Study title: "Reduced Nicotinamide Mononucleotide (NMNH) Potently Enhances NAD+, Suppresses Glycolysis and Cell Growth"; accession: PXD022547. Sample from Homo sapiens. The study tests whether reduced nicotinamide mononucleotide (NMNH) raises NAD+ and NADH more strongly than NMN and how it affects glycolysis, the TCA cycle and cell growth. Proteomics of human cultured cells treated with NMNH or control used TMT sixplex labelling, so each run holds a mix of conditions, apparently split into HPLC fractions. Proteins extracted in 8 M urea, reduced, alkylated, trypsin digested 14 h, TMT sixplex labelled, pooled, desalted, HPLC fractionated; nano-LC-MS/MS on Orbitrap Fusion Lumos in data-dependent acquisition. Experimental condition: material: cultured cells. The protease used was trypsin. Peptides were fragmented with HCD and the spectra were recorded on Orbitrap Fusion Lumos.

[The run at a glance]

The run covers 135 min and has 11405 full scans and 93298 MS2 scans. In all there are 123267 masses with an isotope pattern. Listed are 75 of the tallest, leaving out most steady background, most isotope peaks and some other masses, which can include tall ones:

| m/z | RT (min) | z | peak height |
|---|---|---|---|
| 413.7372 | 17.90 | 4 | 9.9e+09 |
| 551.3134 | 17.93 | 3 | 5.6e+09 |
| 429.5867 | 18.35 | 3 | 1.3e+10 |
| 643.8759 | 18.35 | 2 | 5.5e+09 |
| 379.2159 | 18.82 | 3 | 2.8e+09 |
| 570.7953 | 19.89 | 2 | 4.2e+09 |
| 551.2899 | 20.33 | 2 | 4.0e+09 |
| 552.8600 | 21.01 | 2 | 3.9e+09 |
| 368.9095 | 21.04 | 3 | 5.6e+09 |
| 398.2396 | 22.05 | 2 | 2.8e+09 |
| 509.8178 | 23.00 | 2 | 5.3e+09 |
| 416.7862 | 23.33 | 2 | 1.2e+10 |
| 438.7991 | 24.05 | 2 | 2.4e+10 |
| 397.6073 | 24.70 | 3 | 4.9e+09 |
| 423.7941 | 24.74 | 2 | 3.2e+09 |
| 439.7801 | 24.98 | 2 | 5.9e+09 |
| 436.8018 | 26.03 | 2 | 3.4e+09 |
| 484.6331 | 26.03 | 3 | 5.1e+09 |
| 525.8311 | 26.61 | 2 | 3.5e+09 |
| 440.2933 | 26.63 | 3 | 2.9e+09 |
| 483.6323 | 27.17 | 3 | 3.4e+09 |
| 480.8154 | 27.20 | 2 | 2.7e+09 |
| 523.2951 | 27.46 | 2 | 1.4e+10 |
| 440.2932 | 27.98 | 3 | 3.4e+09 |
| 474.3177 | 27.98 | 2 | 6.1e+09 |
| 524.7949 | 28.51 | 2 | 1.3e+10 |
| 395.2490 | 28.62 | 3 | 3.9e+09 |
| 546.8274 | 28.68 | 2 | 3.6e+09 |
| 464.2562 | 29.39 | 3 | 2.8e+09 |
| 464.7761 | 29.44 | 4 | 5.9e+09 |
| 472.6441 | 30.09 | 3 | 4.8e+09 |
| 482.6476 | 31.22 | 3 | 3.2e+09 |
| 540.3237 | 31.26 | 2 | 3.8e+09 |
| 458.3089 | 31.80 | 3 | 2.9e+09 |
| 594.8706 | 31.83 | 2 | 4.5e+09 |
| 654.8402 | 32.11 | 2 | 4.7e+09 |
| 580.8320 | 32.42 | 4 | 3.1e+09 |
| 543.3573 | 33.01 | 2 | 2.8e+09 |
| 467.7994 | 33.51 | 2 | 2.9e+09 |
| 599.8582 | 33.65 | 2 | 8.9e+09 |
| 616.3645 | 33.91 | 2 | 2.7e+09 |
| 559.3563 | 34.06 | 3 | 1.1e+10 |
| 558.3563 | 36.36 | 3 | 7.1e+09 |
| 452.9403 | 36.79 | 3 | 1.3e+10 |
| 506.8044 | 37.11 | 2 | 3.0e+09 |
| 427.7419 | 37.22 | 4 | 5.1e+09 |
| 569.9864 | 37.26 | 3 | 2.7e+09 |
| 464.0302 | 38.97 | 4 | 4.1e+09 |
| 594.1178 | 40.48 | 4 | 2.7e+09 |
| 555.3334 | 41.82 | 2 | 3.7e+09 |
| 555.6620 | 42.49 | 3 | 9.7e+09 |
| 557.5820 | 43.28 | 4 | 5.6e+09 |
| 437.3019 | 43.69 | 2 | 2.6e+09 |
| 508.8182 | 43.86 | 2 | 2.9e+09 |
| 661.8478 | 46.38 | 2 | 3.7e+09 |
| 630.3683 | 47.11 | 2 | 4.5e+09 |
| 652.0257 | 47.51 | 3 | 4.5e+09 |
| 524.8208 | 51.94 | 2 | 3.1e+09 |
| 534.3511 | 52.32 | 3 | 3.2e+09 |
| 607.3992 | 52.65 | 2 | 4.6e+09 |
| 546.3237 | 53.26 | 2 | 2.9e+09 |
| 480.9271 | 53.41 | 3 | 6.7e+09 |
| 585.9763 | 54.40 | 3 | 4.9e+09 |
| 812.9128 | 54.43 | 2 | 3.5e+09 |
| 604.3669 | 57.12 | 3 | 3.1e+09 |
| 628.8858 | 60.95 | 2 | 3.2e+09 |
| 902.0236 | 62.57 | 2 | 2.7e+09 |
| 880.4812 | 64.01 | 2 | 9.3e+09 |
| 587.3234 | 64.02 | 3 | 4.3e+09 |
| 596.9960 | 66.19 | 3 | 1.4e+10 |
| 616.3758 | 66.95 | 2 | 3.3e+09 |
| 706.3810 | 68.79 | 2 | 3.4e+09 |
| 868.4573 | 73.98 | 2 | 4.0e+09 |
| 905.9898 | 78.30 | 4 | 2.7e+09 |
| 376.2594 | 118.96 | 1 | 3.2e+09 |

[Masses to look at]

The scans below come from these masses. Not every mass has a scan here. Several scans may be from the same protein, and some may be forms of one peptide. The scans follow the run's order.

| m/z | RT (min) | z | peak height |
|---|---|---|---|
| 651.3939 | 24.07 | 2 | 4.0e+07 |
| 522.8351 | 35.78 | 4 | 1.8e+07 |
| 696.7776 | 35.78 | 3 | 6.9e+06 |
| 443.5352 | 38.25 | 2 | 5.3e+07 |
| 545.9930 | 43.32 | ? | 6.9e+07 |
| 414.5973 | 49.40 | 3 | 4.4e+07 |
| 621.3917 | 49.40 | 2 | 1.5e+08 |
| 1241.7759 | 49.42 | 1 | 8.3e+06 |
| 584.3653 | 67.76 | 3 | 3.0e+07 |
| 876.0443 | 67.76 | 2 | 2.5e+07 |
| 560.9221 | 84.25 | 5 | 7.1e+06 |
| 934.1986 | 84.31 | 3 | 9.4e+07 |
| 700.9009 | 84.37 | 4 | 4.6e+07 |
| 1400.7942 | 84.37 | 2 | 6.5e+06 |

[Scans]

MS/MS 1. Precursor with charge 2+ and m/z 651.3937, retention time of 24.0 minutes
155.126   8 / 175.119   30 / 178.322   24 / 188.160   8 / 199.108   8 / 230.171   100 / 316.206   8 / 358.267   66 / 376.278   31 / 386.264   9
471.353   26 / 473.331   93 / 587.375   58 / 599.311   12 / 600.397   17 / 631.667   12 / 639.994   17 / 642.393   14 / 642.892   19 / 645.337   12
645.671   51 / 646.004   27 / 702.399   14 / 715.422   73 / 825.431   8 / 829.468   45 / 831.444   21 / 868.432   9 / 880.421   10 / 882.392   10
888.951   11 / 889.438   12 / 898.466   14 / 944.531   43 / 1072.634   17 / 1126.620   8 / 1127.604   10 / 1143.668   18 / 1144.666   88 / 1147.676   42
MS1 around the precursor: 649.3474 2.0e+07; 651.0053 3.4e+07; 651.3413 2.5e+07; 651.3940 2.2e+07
Marked peaks: 230.171 is cleaved tag | 473.331 is y2+ | 715.422 is b4+ | 358.267 is y1-H2O+ | 587.375 is y3+ | 829.468 is b5+ | 944.531 is y6+ | 376.278 is y1+ | 471.353 is b2+ | 831.444 is y5+ | 642.892 is precursor-NH3++ | 600.397 is b3+ | 702.399 is y4+ | 642.393 is precursor-H2O++
Putative peptide: K(+229.16)LEDNPK(+229.16) (confidence 60%); else (+229.16)-KLEDNPK(+229.16) (confidence 35%)
The doubt is over which residue is modified.

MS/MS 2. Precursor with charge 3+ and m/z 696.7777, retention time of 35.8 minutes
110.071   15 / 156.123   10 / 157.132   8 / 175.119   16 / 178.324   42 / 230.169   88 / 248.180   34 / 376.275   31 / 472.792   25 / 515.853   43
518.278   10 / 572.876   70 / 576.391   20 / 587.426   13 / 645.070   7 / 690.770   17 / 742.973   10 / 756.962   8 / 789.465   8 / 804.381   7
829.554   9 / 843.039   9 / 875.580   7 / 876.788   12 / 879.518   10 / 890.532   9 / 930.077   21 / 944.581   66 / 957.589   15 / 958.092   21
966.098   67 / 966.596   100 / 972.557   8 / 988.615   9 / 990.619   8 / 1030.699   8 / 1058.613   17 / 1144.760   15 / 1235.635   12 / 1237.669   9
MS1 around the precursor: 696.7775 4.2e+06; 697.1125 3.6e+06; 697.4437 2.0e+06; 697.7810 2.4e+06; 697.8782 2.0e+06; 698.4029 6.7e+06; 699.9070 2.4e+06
Marked peaks: 230.169 is cleaved tag | 572.876 is y6++ | 944.581 is b4+ | 515.853 is y5++ | 376.275 is y1+ | 472.792 is b4++ | 576.391 is y3+ | 690.770 is precursor-H2O+++ | 1058.613 is b5+ | 587.426 is b1+ | 829.554 is b3+ | 1030.699 is y5+ | 756.962 is b7++
Putative peptide: (+229.16)-K(+229.16)LEDNPK(+229.16)SLK(+229.16) (confidence 99%)

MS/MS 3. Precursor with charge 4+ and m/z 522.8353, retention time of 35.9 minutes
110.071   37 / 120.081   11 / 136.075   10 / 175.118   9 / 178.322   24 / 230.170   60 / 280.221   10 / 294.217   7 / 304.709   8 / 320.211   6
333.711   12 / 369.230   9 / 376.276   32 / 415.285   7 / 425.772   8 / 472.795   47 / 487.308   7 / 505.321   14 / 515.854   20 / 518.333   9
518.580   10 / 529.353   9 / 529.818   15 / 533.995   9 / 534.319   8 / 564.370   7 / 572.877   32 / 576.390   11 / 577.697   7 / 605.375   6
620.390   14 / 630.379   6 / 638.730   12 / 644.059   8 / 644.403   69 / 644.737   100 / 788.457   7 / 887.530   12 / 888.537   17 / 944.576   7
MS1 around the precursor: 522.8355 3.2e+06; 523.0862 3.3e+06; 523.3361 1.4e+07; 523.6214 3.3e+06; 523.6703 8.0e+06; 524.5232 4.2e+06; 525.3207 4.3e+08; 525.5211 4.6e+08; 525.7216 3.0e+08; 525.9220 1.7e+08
The same neutral mass as scan 2, at another charge and at about the same time. Recurring here: that scan's b4+, b4++, y1+, y3+, y5++ and y6++.
Marked peaks: 230.170 is cleaved tag | 472.795 is b4++ | 572.877 is y6++ | 376.276 is y1+ | 515.854 is y5++ | 529.818 is b5++ | 576.390 is y3+ | 518.580 is precursor-NH3++++ | 518.333 is precursor-H2O++++ | 533.995 is b8+++ | 564.370 is y6-NH3++ | 415.285 is b3++ | 294.217 is b1++ | 944.576 is b4+ | 630.379 is y7++
Putative peptide: (+229.16)-K(+229.16)LEDNPK(+229.16)SLK(+229.16) (confidence 99%)

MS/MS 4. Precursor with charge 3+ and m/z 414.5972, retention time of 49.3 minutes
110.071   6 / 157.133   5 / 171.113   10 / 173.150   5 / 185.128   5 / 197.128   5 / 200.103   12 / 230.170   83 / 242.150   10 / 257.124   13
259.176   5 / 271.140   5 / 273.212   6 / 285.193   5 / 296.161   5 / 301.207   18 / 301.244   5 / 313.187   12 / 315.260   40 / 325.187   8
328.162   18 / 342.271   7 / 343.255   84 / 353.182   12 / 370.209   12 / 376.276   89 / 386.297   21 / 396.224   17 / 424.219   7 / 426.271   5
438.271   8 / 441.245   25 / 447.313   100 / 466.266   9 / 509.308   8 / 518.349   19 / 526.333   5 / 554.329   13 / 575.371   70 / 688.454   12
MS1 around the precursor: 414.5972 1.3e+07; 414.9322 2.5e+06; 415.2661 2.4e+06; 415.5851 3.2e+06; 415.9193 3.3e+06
Marked peaks: 447.313 is y2+ | 376.276 is y1+ | 230.170 is cleaved tag | 575.371 is y4+ | 441.245 is b5+ | 518.349 is y3+ | 328.162 is int. GAQA | 257.124 is int. GAQ | 554.329 is b6+ | 370.209 is b4+ | 200.103 is int. AQ | 688.454 is y5+ | 353.182 is b4-NH3+ | 313.187 is int. QAL | 171.113 is b2+ | 242.150 is b3+ | 424.219 is b5-NH3+ | 157.133 is int. AL-CO | 271.140 is int. AQA | 185.128 is int. AL | 526.333 is a6+ | 426.271 is int. QALL
Putative peptide: LGAQALLGAAK(+229.16) (confidence 99%)

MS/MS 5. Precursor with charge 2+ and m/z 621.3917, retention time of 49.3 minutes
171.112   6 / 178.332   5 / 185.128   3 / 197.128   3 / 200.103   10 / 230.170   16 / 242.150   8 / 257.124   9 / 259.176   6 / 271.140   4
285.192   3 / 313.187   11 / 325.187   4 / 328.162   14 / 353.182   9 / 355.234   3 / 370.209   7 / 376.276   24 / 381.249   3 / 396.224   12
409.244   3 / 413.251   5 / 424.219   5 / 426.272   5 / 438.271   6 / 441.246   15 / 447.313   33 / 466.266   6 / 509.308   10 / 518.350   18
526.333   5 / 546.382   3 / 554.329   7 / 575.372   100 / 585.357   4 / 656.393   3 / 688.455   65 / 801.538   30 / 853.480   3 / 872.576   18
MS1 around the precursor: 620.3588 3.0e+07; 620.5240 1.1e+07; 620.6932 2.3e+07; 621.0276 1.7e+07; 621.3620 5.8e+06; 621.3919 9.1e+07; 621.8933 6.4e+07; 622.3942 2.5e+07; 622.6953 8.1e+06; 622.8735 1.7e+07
Same neutral mass as scan 4, at another charge and at about the same time. The peaks in common include scan 4's b4+, b5+, b6+, y1+, y2+, y3+, y4+ and y5+.
Marked peaks: 575.372 is y4+ | 688.455 is y5+ | 447.313 is y2+ | 801.538 is y6+ | 376.276 is y1+ | 518.350 is y3+ | 872.576 is y7+ | 230.170 is cleaved tag | 441.246 is b5+ | 328.162 is int. GAQA | 313.187 is int. QAL | 200.103 is int. AQ | 257.124 is int. GAQ | 353.182 is b4-NH3+ | 242.150 is b3+ | 370.209 is b4+ | 554.329 is b6+ | 171.112 is b2+ | 426.272 is int. QALL | 413.251 is a5+ | 424.219 is b5-NH3+ | 526.333 is a6+ | 271.140 is int. AQA | 355.234 is int. ALLG | 185.128 is int. AL
Putative peptide: LGAQALLGAAK(+229.16) (confidence 99%)

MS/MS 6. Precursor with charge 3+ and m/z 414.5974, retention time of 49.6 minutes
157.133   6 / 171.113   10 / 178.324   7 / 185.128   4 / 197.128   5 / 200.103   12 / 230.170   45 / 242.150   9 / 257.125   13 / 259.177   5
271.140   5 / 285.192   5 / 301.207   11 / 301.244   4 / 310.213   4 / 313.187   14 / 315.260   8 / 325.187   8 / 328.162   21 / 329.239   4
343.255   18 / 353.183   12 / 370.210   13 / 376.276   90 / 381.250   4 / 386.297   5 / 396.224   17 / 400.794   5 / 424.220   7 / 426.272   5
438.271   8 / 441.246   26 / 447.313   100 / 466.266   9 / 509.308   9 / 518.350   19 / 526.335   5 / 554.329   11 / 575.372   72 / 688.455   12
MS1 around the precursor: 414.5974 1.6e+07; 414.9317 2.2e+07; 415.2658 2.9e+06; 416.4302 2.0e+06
Same precursor as scan 4 and at about the same time. Shared peaks include scan 4's b4+, b5+, b6+, y1+, y2+, y3+, y4+ and y5+.
Marked peaks: 447.313 is y2+ | 376.276 is y1+ | 575.372 is y4+ | 230.170 is cleaved tag | 441.246 is b5+ | 328.162 is int. GAQA | 518.350 is y3+ | 313.187 is int. QAL | 257.125 is int. GAQ | 370.210 is b4+ | 200.103 is int. AQ | 688.455 is y5+ | 353.183 is b4-NH3+ | 554.329 is b6+ | 171.113 is b2+ | 242.150 is b3+ | 424.220 is b5-NH3+ | 157.133 is int. AL-CO | 526.335 is a6+ | 271.140 is int. AQA | 426.272 is int. QALL | 185.128 is int. AL
Putative peptide: LGAQALLGAAK(+229.16) (confidence 99%)

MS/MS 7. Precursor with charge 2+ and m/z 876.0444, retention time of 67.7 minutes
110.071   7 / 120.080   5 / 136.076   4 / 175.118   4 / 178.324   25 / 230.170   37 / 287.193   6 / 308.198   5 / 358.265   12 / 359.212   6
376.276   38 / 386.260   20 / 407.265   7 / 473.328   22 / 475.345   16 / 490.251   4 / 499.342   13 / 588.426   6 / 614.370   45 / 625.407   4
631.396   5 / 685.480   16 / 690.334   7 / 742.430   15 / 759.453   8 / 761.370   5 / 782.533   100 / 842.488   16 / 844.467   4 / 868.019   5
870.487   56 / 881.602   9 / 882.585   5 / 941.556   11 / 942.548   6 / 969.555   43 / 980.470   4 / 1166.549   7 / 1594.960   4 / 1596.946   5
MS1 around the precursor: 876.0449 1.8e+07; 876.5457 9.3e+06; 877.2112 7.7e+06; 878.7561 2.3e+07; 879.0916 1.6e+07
Marked peaks: 782.533 is y5+ | 870.487 is b6+ | 614.370 is b4+ | 969.555 is b7+ | 376.276 is y1+ | 230.170 is cleaved tag | 386.260 is b2+ | 685.480 is y4+ | 842.488 is a6+ | 475.345 is y2+ | 742.430 is b5+ | 499.342 is b3+ | 358.265 is a2+ | 941.556 is a7+ | 881.602 is y6+ | 407.265 is int. VPPL | 287.193 is b1+ | 588.426 is y3+ | 308.198 is int. PPL
Putative peptide: (+229.16)-GVLDQQVPPLVK(+229.16) (confidence 99%)

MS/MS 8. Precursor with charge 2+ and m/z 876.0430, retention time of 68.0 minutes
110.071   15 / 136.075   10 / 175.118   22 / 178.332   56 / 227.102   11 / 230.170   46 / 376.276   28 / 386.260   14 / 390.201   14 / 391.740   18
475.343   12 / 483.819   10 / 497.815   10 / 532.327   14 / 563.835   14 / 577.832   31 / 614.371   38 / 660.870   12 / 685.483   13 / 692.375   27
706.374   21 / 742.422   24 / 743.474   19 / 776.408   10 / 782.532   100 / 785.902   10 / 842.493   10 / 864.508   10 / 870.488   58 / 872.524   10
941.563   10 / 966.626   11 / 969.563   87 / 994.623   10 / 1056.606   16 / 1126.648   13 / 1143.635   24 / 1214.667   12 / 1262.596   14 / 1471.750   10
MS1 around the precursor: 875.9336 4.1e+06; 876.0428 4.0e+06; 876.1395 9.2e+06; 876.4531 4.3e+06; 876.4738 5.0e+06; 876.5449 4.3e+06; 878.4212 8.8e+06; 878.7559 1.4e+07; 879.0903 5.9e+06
The same precursor as scan 7 and at about the same time. Shared peaks include scan 7's b4+, b5+, b6+, b7+, y1+, y2+, y4+ and y5+.
Marked peaks: 782.532 is y5+ | 969.563 is b7+ | 870.488 is b6+ | 230.170 is cleaved tag | 614.371 is b4+ | 376.276 is y1+ | 742.422 is b5+ | 386.260 is b2+ | 685.483 is y4+ | 475.343 is y2+ | 941.563 is a7+ | 842.493 is a6+
Putative peptide: (+229.16)-GVLDQQVPPLVK(+229.16) (confidence 99%)
Another precursor seems to contribute: (+229.16)-GLRPEVIC(+57.02)PC(+57.02)ASSPEALTVAIR (3+), giving 175.118 is y1+ | 743.474 is y7+ | 872.524 is y8+ | 994.623 is b7+ | 1056.606 is y10+ | 1143.635 is y11+ | 1214.667 is y12+ | 1471.750 is y14+

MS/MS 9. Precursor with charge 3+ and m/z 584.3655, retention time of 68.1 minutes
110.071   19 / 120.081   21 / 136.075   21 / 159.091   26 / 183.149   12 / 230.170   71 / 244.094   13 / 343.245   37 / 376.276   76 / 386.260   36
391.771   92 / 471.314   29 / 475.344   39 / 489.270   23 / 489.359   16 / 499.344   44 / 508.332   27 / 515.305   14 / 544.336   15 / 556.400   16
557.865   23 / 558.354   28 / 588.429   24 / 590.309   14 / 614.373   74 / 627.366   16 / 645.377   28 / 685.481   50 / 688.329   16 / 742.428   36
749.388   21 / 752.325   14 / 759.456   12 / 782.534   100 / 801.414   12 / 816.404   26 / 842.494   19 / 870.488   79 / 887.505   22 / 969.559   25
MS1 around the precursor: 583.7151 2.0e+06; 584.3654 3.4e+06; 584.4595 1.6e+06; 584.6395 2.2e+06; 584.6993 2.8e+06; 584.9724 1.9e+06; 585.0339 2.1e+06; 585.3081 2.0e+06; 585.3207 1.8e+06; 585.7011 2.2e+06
The same neutral mass as scan 7, in a different charge state and at about the same time. Shared peaks include that scan's b5+, b6+, b7+, y1+, y2+, y3+, y4+ and y5+.
Marked peaks: 782.534 is y5+ | 391.771 is y5++ | 870.488 is b6+ | 376.276 is y1+ | 614.373 is b4+ | 230.170 is cleaved tag | 685.481 is y4+ | 499.344 is b3+ | 475.344 is y2+ | 343.245 is y4++ | 742.428 is b5+ | 386.260 is b2+ | 969.559 is b7+ | 588.429 is y3+ | 842.494 is a6+ | 244.094 is int. DQ
Putative peptide: (+229.16)-GVLDQQVPPLVK(+229.16) (confidence 99%)

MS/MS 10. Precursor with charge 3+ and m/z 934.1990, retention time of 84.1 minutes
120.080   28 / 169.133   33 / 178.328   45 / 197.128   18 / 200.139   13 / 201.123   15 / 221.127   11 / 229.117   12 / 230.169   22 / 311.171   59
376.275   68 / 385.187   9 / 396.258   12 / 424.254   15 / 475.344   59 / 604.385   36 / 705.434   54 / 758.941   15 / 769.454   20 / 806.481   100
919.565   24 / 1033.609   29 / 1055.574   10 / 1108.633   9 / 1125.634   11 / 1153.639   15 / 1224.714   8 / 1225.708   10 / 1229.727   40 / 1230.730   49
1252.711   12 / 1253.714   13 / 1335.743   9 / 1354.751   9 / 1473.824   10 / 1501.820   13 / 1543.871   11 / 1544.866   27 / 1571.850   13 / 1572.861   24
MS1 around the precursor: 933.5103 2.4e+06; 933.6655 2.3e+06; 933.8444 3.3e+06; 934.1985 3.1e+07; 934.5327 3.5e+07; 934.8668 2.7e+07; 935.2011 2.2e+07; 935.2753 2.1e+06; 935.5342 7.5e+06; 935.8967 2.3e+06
Marked peaks: 806.481 is y5+ | 376.275 is y1+ | 311.171 is int. PVN | 475.344 is y2+ | 705.434 is y4+ | 1230.730 is y9+ iso1 | 1229.727 is y9+ | 604.385 is y3+ | 169.133 is int. PV-CO | 1033.609 is y7+ | 120.080 is immonium F | 1572.861 is b15+ iso1 | 919.565 is y6+ | 230.169 is cleaved tag | 769.454 is b7+ | 197.128 is int. PV | 424.254 is int. PVNI | 1153.639 is b11+ | 201.123 is a2+ | 1571.850 is b15+ | 1253.714 is b12+ iso1 | 1252.711 is b12+ | 229.117 is b2+ | 1543.871 is a15+ | 1225.708 is a12+ iso1 | 385.187 is int. PGMV | 1335.743 is b13-H2O+ | 1224.714 is a12+
Putative peptide: VETGILRPGMVVTFAPVNITTEVK(+229.16) (confidence 99%)

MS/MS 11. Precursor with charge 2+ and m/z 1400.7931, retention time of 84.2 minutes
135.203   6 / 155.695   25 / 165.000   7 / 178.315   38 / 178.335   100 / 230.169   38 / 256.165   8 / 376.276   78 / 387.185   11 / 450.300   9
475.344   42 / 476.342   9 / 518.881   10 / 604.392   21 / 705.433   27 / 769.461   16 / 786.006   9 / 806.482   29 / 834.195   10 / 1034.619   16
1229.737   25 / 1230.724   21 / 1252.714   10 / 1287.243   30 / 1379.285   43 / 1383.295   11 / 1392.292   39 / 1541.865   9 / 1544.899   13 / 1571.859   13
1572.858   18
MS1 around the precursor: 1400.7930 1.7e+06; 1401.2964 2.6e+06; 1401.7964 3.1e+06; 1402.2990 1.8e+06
The same neutral mass as scan 10, in a different charge state and at about the same time. Shared peaks include that scan's b12+, b15+, y1+, y2+, y3+, y4+, y5+ and y9+.
Marked peaks: 376.276 is y1+ | 475.344 is y2+ | 1392.292 is precursor-NH3++ | 230.169 is cleaved tag | 806.482 is y5+ | 705.433 is y4+ | 1229.737 is y9+ | 604.392 is y3+ | 1572.858 is b15+ iso1 | 769.461 is b7+ | 1571.859 is b15+ | 387.185 is b4+ | 1252.714 is b12+
Putative peptide: VETGILRPGMVVTFAPVNITTEVK(+229.16) (confidence 90%)

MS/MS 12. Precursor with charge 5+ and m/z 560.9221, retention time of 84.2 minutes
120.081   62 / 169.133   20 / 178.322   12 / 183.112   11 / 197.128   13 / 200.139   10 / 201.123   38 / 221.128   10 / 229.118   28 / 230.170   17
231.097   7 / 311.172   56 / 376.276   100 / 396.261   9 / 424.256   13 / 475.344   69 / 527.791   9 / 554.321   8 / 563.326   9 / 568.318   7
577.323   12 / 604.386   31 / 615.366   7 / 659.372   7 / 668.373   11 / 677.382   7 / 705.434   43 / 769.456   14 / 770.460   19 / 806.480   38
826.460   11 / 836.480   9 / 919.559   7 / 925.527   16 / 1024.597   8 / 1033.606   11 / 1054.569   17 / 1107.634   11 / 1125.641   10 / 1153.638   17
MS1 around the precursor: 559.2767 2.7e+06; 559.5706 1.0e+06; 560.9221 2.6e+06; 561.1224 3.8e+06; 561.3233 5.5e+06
Same neutral mass as scan 10, in a different charge state and at about the same time. Shared peaks include that scan's b11+, y1+, y2+, y3+, y4+, y5+, y6+ and y7+.
Marked peaks: 376.276 is y1+ | 475.344 is y2+ | 120.081 is immonium F | 311.172 is int. PVN | 705.434 is y4+ | 201.123 is a2+ | 806.480 is y5+ | 604.386 is y3+ | 229.118 is b2+ | 169.133 is int. PV-CO | 1054.569 is b10+ | 1153.638 is b11+ | 230.170 is cleaved tag | 769.456 is b7+ | 197.128 is int. PV | 424.256 is int. PVNI | 577.323 is b11++ | 1033.606 is y7+ | 668.373 is b13-H2O++ | 1125.641 is a11+ | 527.791 is b10++ | 568.318 is b11-H2O++ | 677.382 is b13++ | 615.366 is y9++ | 231.097 is int. ET | 919.559 is y6+
Putative peptide: VETGILRPGMVVTFAPVNITTEVK(+229.16) (confidence 99%)

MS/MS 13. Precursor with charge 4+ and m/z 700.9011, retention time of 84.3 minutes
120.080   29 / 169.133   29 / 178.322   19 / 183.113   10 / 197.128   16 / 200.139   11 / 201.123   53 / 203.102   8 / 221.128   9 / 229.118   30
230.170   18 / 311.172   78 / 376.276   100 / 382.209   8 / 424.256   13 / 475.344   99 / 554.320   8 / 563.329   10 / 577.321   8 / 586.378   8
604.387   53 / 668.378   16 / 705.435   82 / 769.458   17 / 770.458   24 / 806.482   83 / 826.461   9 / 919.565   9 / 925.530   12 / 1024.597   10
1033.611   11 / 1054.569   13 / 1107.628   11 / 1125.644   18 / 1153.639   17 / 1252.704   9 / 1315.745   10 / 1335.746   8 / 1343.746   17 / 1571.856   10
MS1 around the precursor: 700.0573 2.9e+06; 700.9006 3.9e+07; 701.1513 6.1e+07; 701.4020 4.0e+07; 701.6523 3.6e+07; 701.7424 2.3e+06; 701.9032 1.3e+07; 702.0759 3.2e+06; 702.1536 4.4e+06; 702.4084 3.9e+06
Same neutral mass as scan 10, at another charge and at about the same time. Recurring here: that scan's b15+, y1+, y2+, y3+, y4+, y5+, y6+ and y7+.
Marked peaks: 376.276 is y1+ | 475.344 is y2+ | 806.482 is y5+ | 705.435 is y4+ | 311.172 is int. PVN | 201.123 is a2+ | 604.387 is y3+ | 229.118 is b2+ | 169.133 is int. PV-CO | 120.080 is immonium F | 230.170 is cleaved tag | 1125.644 is a11+ | 769.458 is b7+ | 1153.639 is b11+ | 668.378 is b13-H2O++ | 197.128 is int. PV | 424.256 is int. PVNI | 1054.569 is b10+ | 1033.611 is y7+ | 1571.856 is b15+ | 919.565 is y6+ | 1252.704 is b12+ | 577.321 is b11++ | 586.378 is y3-H2O+ | 1335.746 is b13-H2O+ | 203.102 is int. TT | 382.209 is int. APVN
Putative peptide: VETGILRPGMVVTFAPVNITTEVK(+229.16) (confidence 99%)

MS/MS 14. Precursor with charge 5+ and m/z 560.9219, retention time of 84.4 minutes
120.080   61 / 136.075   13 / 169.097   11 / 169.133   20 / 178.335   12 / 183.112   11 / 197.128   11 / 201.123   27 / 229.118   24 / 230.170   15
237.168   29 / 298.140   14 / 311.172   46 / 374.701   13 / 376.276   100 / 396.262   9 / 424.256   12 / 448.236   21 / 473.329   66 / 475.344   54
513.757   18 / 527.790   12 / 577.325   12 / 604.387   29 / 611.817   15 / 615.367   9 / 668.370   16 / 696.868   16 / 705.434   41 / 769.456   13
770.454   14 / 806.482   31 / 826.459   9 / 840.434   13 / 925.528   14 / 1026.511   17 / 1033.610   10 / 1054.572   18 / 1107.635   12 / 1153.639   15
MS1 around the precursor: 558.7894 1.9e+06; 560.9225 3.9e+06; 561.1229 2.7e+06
Same precursor as scan 12 and at about the same time. Recurring here: scan 12's b11++, y1+, y2+, y3+, y4+, y5+, y7+ and y9++.
Marked peaks: 376.276 is y1+ | 120.080 is immonium F | 475.344 is y2+ | 311.172 is int. PVN | 705.434 is y4+ | 806.482 is y5+ | 604.387 is y3+ | 201.123 is a2+ | 229.118 is b2+ | 169.133 is int. PV-CO | 1054.572 is b10+ | 668.370 is b13-H2O++ | 230.170 is cleaved tag | 1153.639 is b11+ | 769.456 is b7+ | 527.790 is b10++ | 577.325 is b11++ | 424.256 is int. PVNI | 169.097 is int. AP | 197.128 is int. PV | 1033.610 is y7+ | 615.367 is y9++
Putative peptide: VETGILRPGMVVTFAPVNITTEVK(+229.16) (confidence 90%)

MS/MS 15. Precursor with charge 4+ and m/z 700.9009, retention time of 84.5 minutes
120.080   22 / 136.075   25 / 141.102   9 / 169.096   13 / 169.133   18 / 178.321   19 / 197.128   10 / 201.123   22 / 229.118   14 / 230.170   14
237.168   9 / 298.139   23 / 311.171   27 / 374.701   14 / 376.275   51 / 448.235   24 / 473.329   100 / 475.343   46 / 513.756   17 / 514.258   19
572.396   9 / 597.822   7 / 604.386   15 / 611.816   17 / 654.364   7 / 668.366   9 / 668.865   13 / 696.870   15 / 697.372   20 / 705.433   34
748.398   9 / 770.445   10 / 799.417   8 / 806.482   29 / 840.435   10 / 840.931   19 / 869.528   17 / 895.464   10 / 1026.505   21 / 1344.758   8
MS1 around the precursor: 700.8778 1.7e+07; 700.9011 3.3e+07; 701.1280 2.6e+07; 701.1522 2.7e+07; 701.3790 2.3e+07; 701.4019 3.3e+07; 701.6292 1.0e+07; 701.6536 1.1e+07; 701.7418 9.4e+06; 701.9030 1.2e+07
The same neutral mass as scan 12, in a different charge state and at about the same time. The peaks in common include scan 12's b2+, y1+, y2+, y3+, y4+ and y5+.
Marked peaks: 376.275 is y1+ | 475.343 is y2+ | 705.433 is y4+ | 806.482 is y5+ | 311.171 is int. PVN | 120.080 is immonium F | 201.123 is a2+ | 604.386 is y3+ | 230.170 is cleaved tag | 229.118 is b2+ | 668.865 is b13-NH3++
Putative peptide: VETGILRPGMVVTFAPVNITTEVK(+229.16) (confidence 90%)

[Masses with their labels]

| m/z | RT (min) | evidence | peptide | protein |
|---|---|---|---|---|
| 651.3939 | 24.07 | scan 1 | K(+229.16)LEDNPK(+229.16) (site uncertain) | EEF1A2 |
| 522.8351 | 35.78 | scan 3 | (+229.16)-K(+229.16)LEDNPK(+229.16)SLK(+229.16) | EEF1A2 |
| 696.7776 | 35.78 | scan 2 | (+229.16)-K(+229.16)LEDNPK(+229.16)SLK(+229.16) | EEF1A2 |
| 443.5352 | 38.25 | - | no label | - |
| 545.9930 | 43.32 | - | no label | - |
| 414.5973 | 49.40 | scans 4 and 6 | LGAQALLGAAK(+229.16) | PYCR1 (or a close relative) |
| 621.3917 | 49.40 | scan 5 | LGAQALLGAAK(+229.16) | PYCR1 (or a close relative) |
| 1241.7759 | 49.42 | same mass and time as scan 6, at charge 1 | LGAQALLGAAK(+229.16) | PYCR1 (or a close relative) |
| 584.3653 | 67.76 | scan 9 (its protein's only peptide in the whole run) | (+229.16)-GVLDQQVPPLVK(+229.16) | HFE (rests on one peptide) |
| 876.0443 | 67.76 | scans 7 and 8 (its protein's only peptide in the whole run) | (+229.16)-GVLDQQVPPLVK(+229.16) | HFE (rests on one peptide) |
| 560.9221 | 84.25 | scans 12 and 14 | VETGILRPGMVVTFAPVNITTEVK(+229.16) | EEF1A2 |
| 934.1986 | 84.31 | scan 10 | VETGILRPGMVVTFAPVNITTEVK(+229.16) | EEF1A2 |
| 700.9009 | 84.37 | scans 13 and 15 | VETGILRPGMVVTFAPVNITTEVK(+229.16) | EEF1A2 |
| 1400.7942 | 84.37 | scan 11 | VETGILRPGMVVTFAPVNITTEVK(+229.16) | EEF1A2 |

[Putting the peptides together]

- Scans 1, 2, 3, 10, 11, 12, 13, 14 and 15: 3 peptides of Elongation factor 1-alpha 2 (EEF1A2, Q05639). These scans cover residues 267-290 and 386-395 of its 463 residues.